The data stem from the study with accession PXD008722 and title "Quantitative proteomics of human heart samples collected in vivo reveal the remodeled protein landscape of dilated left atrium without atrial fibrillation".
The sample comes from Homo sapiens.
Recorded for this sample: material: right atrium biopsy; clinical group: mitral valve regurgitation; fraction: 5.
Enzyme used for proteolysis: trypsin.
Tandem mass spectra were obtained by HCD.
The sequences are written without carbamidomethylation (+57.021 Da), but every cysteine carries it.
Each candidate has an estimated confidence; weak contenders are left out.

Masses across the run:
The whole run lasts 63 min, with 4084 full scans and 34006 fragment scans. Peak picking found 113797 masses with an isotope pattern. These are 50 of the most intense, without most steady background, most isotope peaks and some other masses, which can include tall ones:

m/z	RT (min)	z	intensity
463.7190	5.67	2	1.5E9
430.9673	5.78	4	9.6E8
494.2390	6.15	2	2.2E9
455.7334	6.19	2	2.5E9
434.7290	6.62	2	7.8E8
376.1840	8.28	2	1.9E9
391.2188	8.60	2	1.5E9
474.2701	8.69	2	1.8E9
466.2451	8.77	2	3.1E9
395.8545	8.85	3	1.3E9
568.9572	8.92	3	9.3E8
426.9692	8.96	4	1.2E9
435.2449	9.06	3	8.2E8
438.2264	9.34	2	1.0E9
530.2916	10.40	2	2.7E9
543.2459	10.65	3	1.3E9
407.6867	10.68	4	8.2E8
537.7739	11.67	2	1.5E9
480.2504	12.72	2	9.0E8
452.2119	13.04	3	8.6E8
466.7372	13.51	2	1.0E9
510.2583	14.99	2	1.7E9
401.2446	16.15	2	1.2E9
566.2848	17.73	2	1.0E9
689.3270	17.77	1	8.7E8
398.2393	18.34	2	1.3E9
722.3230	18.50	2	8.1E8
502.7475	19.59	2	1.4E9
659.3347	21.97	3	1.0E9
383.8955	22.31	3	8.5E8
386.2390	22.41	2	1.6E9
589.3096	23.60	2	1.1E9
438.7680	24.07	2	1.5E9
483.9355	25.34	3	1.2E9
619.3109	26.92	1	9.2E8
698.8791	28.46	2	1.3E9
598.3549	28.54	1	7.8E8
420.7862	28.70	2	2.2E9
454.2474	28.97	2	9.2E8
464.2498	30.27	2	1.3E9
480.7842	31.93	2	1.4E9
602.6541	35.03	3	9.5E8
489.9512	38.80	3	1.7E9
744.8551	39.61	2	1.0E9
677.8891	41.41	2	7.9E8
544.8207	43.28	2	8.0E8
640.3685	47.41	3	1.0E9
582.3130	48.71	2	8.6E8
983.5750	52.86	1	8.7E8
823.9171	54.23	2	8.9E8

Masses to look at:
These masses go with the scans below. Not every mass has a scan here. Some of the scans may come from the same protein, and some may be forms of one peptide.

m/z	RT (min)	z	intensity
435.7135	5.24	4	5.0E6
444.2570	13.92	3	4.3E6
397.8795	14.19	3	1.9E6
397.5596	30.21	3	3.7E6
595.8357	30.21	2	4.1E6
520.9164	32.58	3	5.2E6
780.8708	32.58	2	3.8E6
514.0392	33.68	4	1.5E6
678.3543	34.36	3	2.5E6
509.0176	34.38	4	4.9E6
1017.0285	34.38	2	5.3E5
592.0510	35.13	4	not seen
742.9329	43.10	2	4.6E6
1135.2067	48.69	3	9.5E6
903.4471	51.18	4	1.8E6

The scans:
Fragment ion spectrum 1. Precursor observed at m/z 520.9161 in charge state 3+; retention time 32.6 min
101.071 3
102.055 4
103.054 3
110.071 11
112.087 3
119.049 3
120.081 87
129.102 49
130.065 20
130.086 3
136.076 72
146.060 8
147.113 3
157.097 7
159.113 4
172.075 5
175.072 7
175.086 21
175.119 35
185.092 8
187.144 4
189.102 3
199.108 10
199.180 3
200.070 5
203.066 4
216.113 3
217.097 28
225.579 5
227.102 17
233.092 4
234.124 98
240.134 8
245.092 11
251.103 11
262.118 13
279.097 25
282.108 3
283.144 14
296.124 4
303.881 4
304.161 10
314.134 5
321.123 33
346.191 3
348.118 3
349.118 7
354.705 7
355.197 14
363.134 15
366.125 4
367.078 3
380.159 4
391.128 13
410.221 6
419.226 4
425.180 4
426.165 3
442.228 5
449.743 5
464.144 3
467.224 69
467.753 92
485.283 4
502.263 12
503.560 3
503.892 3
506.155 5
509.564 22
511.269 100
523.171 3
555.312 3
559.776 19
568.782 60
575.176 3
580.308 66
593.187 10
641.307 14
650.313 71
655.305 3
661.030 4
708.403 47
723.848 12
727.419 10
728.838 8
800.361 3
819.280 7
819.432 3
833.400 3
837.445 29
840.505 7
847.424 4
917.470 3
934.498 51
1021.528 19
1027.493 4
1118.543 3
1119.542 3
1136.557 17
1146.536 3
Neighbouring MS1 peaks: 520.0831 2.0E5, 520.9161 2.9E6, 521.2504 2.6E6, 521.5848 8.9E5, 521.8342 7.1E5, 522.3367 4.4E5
Candidate: NFYDSPEKIYER
Est. probability: 99%
Other possibilities: none close
From: NADH dehydrogenase [ubiquinone] 1 beta subcomplex subunit 5, mitochondrial (NDUFB5, O43674)
Explained peaks:
mz,ion
511.269,y8²⁺
234.124,a2
467.753,y7²⁺
120.081,Imm-F
136.076,Imm-Y
650.313,y10²⁺
467.224,y3
580.308,y4
568.782,y9²⁺
934.498,y7
708.403,y5
175.119,y1
837.445,y6
279.097,YD internal
1021.528,y8
559.776,y9-H2O²⁺
227.102,PE internal
1136.557,y9
355.197,PEK internal
641.307,y10-H2O²⁺
262.118,b2
502.263,y8-H2O²⁺
723.848,y11²⁺
245.092,b2-NH3
251.103,YD-CO internal
304.161,y2
199.108,PE-CO internal
185.092,SP internal
354.705,y5²⁺
157.097,SP-CO internal
175.072,DS-CO internal
410.221,y6-H2O²⁺
314.134,SPE internal
442.228,SPEK internal
102.055,Imm-E
203.066,DS internal
425.180,b3
419.226,y6²⁺
296.124,SPE-H2O internal
1119.542,y9-H2O 13C
1118.543,y9-H2O
346.191,y5-NH3²⁺
819.432,y6-H2O
112.087,Imm-R-NH3
426.165,FYD internal
917.470,y7-NH3

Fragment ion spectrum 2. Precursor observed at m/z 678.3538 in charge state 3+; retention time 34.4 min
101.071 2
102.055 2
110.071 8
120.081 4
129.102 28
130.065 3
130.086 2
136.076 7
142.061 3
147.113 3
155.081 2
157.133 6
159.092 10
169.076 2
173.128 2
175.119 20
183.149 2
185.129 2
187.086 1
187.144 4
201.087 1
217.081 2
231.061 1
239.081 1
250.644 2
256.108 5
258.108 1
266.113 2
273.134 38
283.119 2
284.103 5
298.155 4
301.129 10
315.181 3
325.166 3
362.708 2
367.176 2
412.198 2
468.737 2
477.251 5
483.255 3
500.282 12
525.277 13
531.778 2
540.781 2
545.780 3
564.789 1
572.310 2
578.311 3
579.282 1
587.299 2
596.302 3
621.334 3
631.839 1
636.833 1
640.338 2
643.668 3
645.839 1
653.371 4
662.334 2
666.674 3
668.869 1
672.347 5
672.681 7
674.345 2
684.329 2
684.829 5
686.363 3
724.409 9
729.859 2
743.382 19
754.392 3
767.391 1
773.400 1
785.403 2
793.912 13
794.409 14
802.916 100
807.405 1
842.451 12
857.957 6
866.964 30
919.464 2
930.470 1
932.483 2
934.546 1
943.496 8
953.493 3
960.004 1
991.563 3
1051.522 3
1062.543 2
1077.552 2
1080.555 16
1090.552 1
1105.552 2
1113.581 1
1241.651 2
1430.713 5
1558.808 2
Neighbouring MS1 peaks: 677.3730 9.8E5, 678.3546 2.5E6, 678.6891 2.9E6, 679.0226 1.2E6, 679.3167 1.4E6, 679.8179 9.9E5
Candidate: NWKPGRVDHTVGWPLDR
Est. probability: 99%
Other possibilities: none close
From: Electron transfer flavoprotein-ubiquinone oxidoreductase, mitochondrial (ETFDH, Q16134)
Explained peaks:
mz,ion
802.916,y14²⁺
273.134,a2
866.964,y15²⁺
175.119,y1
743.382,y6
1080.555,y9
794.409,y14-NH3²⁺
793.912,y14-H2O²⁺
525.277,PGRVD internal
842.451,y7
500.282,y4
159.092,Imm-W
301.129,b2
110.071,Imm-H
943.496,y8
672.681,prec-NH3³⁺
857.957,y15-H2O²⁺
477.251,b8²⁺
284.103,b2-NH3
672.347,prec-H2O³⁺
953.493,b8
578.311,y15³⁺
754.392,y13²⁺
686.363,y5
315.181,WK internal
596.302,b10²⁺
483.255,y4-NH3
545.780,b9²⁺
283.119,b2-H2O
412.198,b3-NH3
531.778,y9-H2O²⁺
674.345,b12²⁺
662.334,PGRVDH internal
468.737,b8-NH3²⁺
587.299,b10-H2O²⁺
1062.543,y9-H2O
640.338,y16³⁺
155.081,PG internal
540.781,y9²⁺
250.644,y4²⁺
645.839,b11²⁺
1090.552,b9
960.004,y16²⁺
807.405,b14-NH3²⁺
636.833,b11-H2O²⁺
767.391,b13²⁺

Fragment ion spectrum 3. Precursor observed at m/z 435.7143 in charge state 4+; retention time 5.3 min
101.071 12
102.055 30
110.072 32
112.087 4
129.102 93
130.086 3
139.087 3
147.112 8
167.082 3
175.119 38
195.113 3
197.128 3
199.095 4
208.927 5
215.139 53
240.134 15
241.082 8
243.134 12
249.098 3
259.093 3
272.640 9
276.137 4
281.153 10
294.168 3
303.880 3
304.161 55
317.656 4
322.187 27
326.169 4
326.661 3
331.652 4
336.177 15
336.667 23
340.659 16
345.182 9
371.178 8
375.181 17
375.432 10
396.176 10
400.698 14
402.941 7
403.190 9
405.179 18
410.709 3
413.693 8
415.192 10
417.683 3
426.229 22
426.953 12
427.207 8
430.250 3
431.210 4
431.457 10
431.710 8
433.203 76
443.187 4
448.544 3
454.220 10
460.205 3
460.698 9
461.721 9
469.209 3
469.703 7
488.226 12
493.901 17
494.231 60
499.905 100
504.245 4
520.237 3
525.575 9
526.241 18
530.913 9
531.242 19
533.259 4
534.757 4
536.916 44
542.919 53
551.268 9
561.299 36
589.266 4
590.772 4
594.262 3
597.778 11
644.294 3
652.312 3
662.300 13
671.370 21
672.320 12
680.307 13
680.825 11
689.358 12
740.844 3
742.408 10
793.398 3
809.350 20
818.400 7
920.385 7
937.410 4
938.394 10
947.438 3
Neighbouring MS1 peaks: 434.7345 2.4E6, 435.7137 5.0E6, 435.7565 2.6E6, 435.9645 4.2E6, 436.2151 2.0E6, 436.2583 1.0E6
Candidate: LEHRQEEEQKEER
Est. probability: 99%
Other possibilities: none close
From: Myomesin-3 (MYOM3, Q5VTT5)
Explained peaks:
mz,ion
499.905,y11³⁺
433.203,y3
304.161,y2
542.919,y12³⁺
215.139,a2
175.119,y1
561.299,y4
110.072,Imm-H
102.055,Imm-E
336.667,y5-NH3²⁺
526.241,b8²⁺
375.181,y11⁴⁺
336.177,y5-H2O²⁺
400.698,y6-H2O²⁺
101.071,Imm-Q
243.134,b2
689.358,y5
680.825,y10²⁺
375.432,y11⁴⁺ 13C
415.192,y3-H2O
454.220,y10³⁺
431.457,prec-NH3⁴⁺
281.153,y4²⁺
345.182,y5²⁺
461.721,b7²⁺
551.268,EHRQ internal
272.640,y4-NH3²⁺
431.710,prec-NH3⁴⁺ 13C
241.082,EE-H2O internal
818.400,y6
112.087,Imm-R-NH3
431.210,prec-H2O⁴⁺
294.168,HR internal
740.844,y11-NH3²⁺
947.438,y7
259.093,EE internal
594.262,y9-NH3²⁺
793.398,b6

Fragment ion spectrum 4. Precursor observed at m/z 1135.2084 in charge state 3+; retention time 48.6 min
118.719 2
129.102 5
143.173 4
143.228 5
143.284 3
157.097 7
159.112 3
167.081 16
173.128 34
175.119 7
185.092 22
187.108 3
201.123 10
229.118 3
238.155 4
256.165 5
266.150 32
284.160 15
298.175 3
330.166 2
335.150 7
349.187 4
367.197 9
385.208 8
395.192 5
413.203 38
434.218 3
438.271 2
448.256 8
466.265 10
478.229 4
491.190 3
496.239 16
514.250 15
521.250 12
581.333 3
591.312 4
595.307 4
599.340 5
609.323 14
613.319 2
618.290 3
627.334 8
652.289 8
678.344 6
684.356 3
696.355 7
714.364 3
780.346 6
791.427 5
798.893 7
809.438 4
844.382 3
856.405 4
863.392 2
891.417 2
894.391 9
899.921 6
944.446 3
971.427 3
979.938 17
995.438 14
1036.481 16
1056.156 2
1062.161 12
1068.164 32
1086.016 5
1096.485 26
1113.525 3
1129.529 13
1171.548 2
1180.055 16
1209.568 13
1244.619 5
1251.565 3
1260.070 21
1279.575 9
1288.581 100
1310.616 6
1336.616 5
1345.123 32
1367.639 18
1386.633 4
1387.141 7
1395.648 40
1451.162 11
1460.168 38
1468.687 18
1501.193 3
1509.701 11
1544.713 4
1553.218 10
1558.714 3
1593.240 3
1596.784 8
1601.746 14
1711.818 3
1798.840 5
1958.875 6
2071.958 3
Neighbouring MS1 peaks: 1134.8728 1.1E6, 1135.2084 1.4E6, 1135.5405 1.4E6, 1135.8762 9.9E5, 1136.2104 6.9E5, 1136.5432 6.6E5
Candidate: no peptide assigned

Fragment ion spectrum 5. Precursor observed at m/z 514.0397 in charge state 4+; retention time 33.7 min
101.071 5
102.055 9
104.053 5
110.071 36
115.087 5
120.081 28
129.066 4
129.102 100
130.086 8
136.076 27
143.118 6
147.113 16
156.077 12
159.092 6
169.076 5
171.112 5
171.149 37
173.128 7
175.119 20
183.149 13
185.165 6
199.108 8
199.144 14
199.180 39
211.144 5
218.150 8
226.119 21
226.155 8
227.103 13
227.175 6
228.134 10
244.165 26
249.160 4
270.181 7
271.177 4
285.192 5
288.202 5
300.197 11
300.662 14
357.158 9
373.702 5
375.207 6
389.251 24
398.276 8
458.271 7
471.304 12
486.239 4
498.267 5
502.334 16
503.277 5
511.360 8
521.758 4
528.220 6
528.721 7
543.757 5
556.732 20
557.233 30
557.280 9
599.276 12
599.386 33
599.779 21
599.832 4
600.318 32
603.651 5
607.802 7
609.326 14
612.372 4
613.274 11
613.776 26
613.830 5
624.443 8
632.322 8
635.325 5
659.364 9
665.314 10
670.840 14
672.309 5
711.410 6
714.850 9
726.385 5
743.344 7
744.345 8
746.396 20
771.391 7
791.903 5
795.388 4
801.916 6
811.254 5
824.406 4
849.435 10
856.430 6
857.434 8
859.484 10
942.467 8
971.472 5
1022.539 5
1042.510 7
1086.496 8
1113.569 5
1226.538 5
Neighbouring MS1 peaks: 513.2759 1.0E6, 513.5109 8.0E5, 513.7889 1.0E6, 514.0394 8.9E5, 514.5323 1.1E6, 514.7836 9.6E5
Candidate: LIKGVIVDKDFSHPQMPK selected as M+1
Est. probability: 99%
Other possibilities: none close
From: T-complex protein 1 subunit epsilon (CCT5, P48643)
Explained peaks:
mz,ion
129.102,y1-H2O
199.180,a2
110.071,Imm-H
600.318,y5
120.081,Imm-F
244.165,y2
147.113,y1
300.662,y5²⁺
609.326,y16³⁺
665.314,y11²⁺
849.435,y15²⁺
357.158,PQM internal
714.850,y12²⁺
1086.496,y9
511.360,b5
398.276,IKGV internal
130.086,y1-NH3
226.155,y2-H2O
624.443,b6
270.181,GVI internal
607.802,y10²⁺
771.391,y13²⁺
227.175,b2
375.207,y3
543.757,y9²⁺
104.053,Imm-M
971.472,y8
285.192,KGV internal
101.071,Imm-Q
486.239,y8²⁺
824.406,y7

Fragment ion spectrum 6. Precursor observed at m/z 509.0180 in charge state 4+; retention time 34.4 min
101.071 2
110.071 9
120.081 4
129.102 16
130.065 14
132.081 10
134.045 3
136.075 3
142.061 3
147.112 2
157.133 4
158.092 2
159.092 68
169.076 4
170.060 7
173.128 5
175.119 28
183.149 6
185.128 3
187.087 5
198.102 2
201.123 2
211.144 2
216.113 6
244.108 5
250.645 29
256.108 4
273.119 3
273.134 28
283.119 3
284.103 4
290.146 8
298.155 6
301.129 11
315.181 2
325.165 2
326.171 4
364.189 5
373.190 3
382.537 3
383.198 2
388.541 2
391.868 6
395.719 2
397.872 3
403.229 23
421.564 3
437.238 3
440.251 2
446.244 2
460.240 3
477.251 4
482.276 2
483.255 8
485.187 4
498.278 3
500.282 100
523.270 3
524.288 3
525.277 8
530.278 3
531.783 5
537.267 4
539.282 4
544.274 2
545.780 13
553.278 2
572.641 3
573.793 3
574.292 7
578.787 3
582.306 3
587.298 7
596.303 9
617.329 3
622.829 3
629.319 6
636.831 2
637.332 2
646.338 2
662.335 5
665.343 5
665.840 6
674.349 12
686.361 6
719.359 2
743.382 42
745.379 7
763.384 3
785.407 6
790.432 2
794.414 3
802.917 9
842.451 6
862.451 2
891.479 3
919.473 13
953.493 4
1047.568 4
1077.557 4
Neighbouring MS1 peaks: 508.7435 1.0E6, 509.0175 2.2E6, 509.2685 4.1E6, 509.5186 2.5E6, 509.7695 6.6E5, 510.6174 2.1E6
Same neutral mass as scan 2, at another charge and at about the same time. Shared peaks include scan 2's b12²⁺, y1, y4, y4²⁺, y5, y6, y7 and y14²⁺.
Candidate: NWKPGRVDHTVGWPLDR
Est. probability: 98%
Other possibilities: none close
From: Electron transfer flavoprotein-ubiquinone oxidoreductase, mitochondrial (ETFDH, Q16134)
Explained peaks:
mz,ion
500.282,y4
159.092,Imm-W
743.382,y6
250.645,y4²⁺
175.119,y1
273.134,a2
403.229,y3
545.780,b9²⁺
674.349,b12²⁺
301.129,b2
596.303,b10²⁺
802.917,y14²⁺
110.071,Imm-H
483.255,y4-NH3
525.277,PGRVD internal
290.146,y2
745.379,y13-H2O²⁺
587.298,b10-H2O²⁺
183.149,PL-CO internal
686.361,y5
216.113,GW-CO internal
665.840,b12-NH3²⁺
842.451,y7
173.128,TV-CO internal
244.108,GW internal
662.335,PGRVDH internal
665.343,b12-H2O²⁺
364.189,b9³⁺
284.103,b2-NH3
537.267,b9-NH3²⁺
477.251,b8²⁺
326.171,PLD internal
953.493,b8
397.872,b10³⁺
273.119,y2-NH3
283.119,b2-H2O
211.144,PL internal
637.332,b11-H2O²⁺ 13C
636.831,b11-H2O²⁺
544.274,b14³⁺
158.092,y1-NH3
201.123,TV internal
315.181,WK internal
482.276,y4-H2O

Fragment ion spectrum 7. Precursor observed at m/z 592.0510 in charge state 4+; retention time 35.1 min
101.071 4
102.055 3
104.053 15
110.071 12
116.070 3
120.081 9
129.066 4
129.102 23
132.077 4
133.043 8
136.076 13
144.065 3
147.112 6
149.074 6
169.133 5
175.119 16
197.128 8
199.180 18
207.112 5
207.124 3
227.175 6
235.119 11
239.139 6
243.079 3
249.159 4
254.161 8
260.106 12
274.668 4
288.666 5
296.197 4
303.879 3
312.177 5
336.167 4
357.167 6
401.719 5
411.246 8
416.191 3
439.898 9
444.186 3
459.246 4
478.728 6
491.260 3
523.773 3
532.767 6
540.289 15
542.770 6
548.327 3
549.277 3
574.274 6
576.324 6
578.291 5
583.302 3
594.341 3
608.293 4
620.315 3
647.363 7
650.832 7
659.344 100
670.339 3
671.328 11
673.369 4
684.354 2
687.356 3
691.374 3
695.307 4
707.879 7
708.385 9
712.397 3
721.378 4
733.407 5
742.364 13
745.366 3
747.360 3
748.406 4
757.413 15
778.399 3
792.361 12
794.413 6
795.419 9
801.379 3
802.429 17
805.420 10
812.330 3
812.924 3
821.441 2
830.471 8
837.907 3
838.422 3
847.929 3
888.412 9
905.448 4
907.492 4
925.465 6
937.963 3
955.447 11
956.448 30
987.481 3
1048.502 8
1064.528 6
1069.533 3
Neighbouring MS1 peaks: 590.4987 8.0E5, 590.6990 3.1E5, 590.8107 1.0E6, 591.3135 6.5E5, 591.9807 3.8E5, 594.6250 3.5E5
Candidate: (+42.01)-TLPHSLGGAGDPRPPQAMEVHR
Est. probability: 99%
Other possibilities: none close
From: Myomesin-3 (MYOM3, Q5VTT5)
Explained peaks:
mz,ion
659.344,y11²⁺
175.119,y1
104.053,Imm-M
540.289,y4
742.364,y6
110.071,Imm-H
671.328,y5
805.420,b8
439.898,y11³⁺
1048.502,b11
411.246,y3
647.363,PRPPQA internal
650.832,y11-NH3²⁺
532.767,y9²⁺
576.324,PRPPQ internal
1064.528,y9
239.139,b2-H2O
578.291,b5
312.177,y2
101.071,Imm-Q
336.167,y5²⁺
673.369,b6-H2O
549.277,PHSLGG internal
144.065,b1
837.907,y16²⁺
937.963,y18²⁺
102.055,Imm-E
491.260,b4
116.070,a1
691.374,b6
847.929,b17²⁺
745.366,y13²⁺

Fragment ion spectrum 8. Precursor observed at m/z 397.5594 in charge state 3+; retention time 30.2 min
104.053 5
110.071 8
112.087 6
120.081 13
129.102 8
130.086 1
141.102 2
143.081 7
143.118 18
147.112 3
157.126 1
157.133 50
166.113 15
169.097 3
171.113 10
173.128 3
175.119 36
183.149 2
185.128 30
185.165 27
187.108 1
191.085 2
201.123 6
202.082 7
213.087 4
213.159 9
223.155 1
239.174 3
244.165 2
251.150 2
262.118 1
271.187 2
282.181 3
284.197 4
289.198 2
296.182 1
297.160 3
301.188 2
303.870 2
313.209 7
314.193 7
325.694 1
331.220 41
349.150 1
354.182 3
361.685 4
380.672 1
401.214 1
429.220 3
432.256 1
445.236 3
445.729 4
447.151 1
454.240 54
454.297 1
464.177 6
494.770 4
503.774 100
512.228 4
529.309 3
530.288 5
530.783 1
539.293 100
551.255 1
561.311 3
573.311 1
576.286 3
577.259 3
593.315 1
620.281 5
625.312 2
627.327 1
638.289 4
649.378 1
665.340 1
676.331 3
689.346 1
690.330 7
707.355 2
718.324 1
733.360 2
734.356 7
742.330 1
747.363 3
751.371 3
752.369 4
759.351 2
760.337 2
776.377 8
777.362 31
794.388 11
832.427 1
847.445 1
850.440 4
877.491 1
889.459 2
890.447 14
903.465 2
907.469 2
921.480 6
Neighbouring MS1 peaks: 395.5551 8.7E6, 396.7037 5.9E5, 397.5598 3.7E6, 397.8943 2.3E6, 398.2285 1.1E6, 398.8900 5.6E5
Candidate: LAVISNFDRR
Est. probability: 99%
Other possibilities: none close
From: Haloacid dehalogenase-like hydrolase domain-containing protein 3 (HDHD3, Q9BSH5)
Explained peaks:
mz,ion
503.774,y8²⁺
539.293,y9²⁺
454.240,y7²⁺
157.133,a2
331.220,y2
175.119,y1
777.362,y6-NH3
185.128,b2
185.165,VI-CO internal
143.118,AV-CO internal
166.113,y2²⁺
890.447,y7-NH3
120.081,Imm-F
794.388,y6
171.113,AV internal
213.159,VI internal
776.377,y6-H2O
202.082,SN internal
314.193,y2-NH3
313.209,y2-H2O
690.330,y5-NH3
112.087,Imm-R-NH3
201.123,IS internal
464.177,SNFD internal
530.288,y9-H2O²⁺
284.197,b3
445.729,y7-NH3²⁺
494.770,y8-H2O²⁺
354.182,y5²⁺
173.128,IS-CO internal
297.160,y4²⁺
576.286,y4-NH3
429.220,y3-NH3
445.236,y7-H2O²⁺
907.469,y7
889.459,y7-H2O
707.355,y5
593.315,y4
349.150,SNF internal
530.783,y9-NH3²⁺
262.118,NF internal
689.346,y5-H2O

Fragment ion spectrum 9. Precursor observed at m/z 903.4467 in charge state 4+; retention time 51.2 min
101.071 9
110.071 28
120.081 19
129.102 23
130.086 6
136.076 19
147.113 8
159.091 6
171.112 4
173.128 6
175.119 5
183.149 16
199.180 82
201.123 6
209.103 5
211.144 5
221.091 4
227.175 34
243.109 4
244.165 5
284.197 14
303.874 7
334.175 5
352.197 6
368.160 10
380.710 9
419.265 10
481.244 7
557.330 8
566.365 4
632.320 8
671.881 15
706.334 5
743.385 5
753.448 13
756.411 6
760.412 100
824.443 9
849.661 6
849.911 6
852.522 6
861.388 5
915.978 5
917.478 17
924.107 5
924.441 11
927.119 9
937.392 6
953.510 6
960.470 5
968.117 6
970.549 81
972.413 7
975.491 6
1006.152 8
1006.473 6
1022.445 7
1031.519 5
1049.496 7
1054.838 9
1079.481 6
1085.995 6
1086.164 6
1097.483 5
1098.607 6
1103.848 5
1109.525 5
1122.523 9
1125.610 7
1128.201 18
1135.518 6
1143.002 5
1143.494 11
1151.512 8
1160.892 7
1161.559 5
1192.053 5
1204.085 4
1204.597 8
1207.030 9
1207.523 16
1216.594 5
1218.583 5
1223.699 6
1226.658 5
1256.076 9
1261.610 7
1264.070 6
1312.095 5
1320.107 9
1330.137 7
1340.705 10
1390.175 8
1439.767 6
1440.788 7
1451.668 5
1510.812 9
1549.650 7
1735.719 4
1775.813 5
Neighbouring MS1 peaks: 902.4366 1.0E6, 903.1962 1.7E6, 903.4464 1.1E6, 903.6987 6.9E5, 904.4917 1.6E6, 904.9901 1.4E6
Candidate: ILGYFLDQHDSEELDWHAVNQQPIPTRVCK selected as M+2
Est. probability: 99%
Other possibilities: none close
From: Myomesin-3 (MYOM3, Q5VTT5)
Explained peaks:
mz,ion
760.412,y6
199.180,a2
970.549,y8
227.175,b2
110.071,Imm-H
129.102,y1-H2O
120.081,Imm-F
136.076,Imm-Y
1128.201,y28³⁺
917.478,y15²⁺
183.149,PI-CO internal
284.197,b3
1340.705,y11
368.160,GYF internal
824.443,y14²⁺
1510.812,y13
380.710,y6²⁺
1054.838,y26³⁺
101.071,Imm-Q
1256.076,b21²⁺
1320.107,b22²⁺
1204.597,y20²⁺ 13C
147.113,y1
481.244,LGYF internal
1261.610,y21²⁺
1330.137,y22²⁺
968.117,y24³⁺
130.086,y1-NH3
1098.607,y9
1439.767,y12
159.091,Imm-W
1226.658,y10
743.385,y6-NH3
1775.813,b15
334.175,LGY internal
1451.668,y24²⁺
209.103,HA internal
1192.053,b20²⁺
211.144,PI internal
221.091,GY internal
171.112,LG internal
1204.085,y20²⁺
243.109,NQ internal

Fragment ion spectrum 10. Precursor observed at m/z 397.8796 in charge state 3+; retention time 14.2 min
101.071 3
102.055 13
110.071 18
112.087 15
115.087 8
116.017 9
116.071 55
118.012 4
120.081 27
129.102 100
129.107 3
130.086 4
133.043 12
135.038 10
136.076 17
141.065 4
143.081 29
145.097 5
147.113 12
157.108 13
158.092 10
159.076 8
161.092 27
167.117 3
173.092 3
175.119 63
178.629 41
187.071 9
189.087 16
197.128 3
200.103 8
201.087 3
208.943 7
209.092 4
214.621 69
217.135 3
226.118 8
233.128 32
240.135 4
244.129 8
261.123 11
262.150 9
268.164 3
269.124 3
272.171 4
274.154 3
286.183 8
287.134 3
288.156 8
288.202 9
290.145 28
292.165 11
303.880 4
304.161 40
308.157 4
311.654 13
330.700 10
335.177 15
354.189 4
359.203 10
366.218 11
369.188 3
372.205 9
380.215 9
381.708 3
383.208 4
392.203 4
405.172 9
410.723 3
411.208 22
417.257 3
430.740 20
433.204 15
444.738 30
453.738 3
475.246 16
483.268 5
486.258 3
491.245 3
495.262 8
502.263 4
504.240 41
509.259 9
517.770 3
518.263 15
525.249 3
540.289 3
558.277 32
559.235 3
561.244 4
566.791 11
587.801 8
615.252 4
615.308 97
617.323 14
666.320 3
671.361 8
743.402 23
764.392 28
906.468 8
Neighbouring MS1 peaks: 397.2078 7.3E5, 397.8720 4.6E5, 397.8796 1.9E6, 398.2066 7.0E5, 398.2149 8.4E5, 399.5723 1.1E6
Candidate: RRDFLAEER
Est. probability: 99%
Other possibilities: none close
From: Phosphatidate phosphatase LPIN3 (LPIN3, Q9BQK8)
Explained peaks:
mz,ion
214.621,b3²⁺
175.119,y1
504.240,y4
304.161,y2
558.277,b4-NH3
444.738,b7²⁺
764.392,y6
120.081,Imm-F
411.208,b3-NH3
112.087,Imm-R-NH3
518.263,y8²⁺
433.204,y3
617.323,y5
157.108,b2²⁺
102.055,Imm-E
158.092,y1-NH3
380.215,b6²⁺
509.259,b8²⁺
671.361,b5-NH3
288.156,b4²⁺
392.203,prec-NH3³⁺
287.134,y2-NH3

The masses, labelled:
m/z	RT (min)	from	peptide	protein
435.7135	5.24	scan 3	LEHRQEEEQKEER	MYOM3
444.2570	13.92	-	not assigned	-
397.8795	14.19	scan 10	RRDFLAEER	LPIN3
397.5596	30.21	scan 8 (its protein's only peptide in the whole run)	LAVISNFDRR	HDHD3 (rests on one peptide)
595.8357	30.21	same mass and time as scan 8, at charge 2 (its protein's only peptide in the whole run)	LAVISNFDRR	HDHD3 (rests on one peptide)
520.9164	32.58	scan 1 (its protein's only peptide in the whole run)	NFYDSPEKIYER	NDUFB5 (rests on one peptide)
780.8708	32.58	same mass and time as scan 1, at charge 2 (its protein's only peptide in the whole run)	NFYDSPEKIYER	NDUFB5 (rests on one peptide)
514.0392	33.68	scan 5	LIKGVIVDKDFSHPQMPK selected as M+1	CCT5
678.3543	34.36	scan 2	NWKPGRVDHTVGWPLDR	ETFDH
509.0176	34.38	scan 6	NWKPGRVDHTVGWPLDR	ETFDH
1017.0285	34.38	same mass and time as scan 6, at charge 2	NWKPGRVDHTVGWPLDR	ETFDH
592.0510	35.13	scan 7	(+42.01)-TLPHSLGGAGDPRPPQAMEVHR	MYOM3
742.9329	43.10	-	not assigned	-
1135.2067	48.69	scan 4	not assigned	-
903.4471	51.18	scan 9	ILGYFLDQHDSEELDWHAVNQQPIPTRVCK selected as M+2	MYOM3

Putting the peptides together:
- Scans 3, 7 and 9: 3 peptides of Myomesin-3 (MYOM3, Q5VTT5). These scans cover residues 2-36 and 731-760 of its 1437 residues.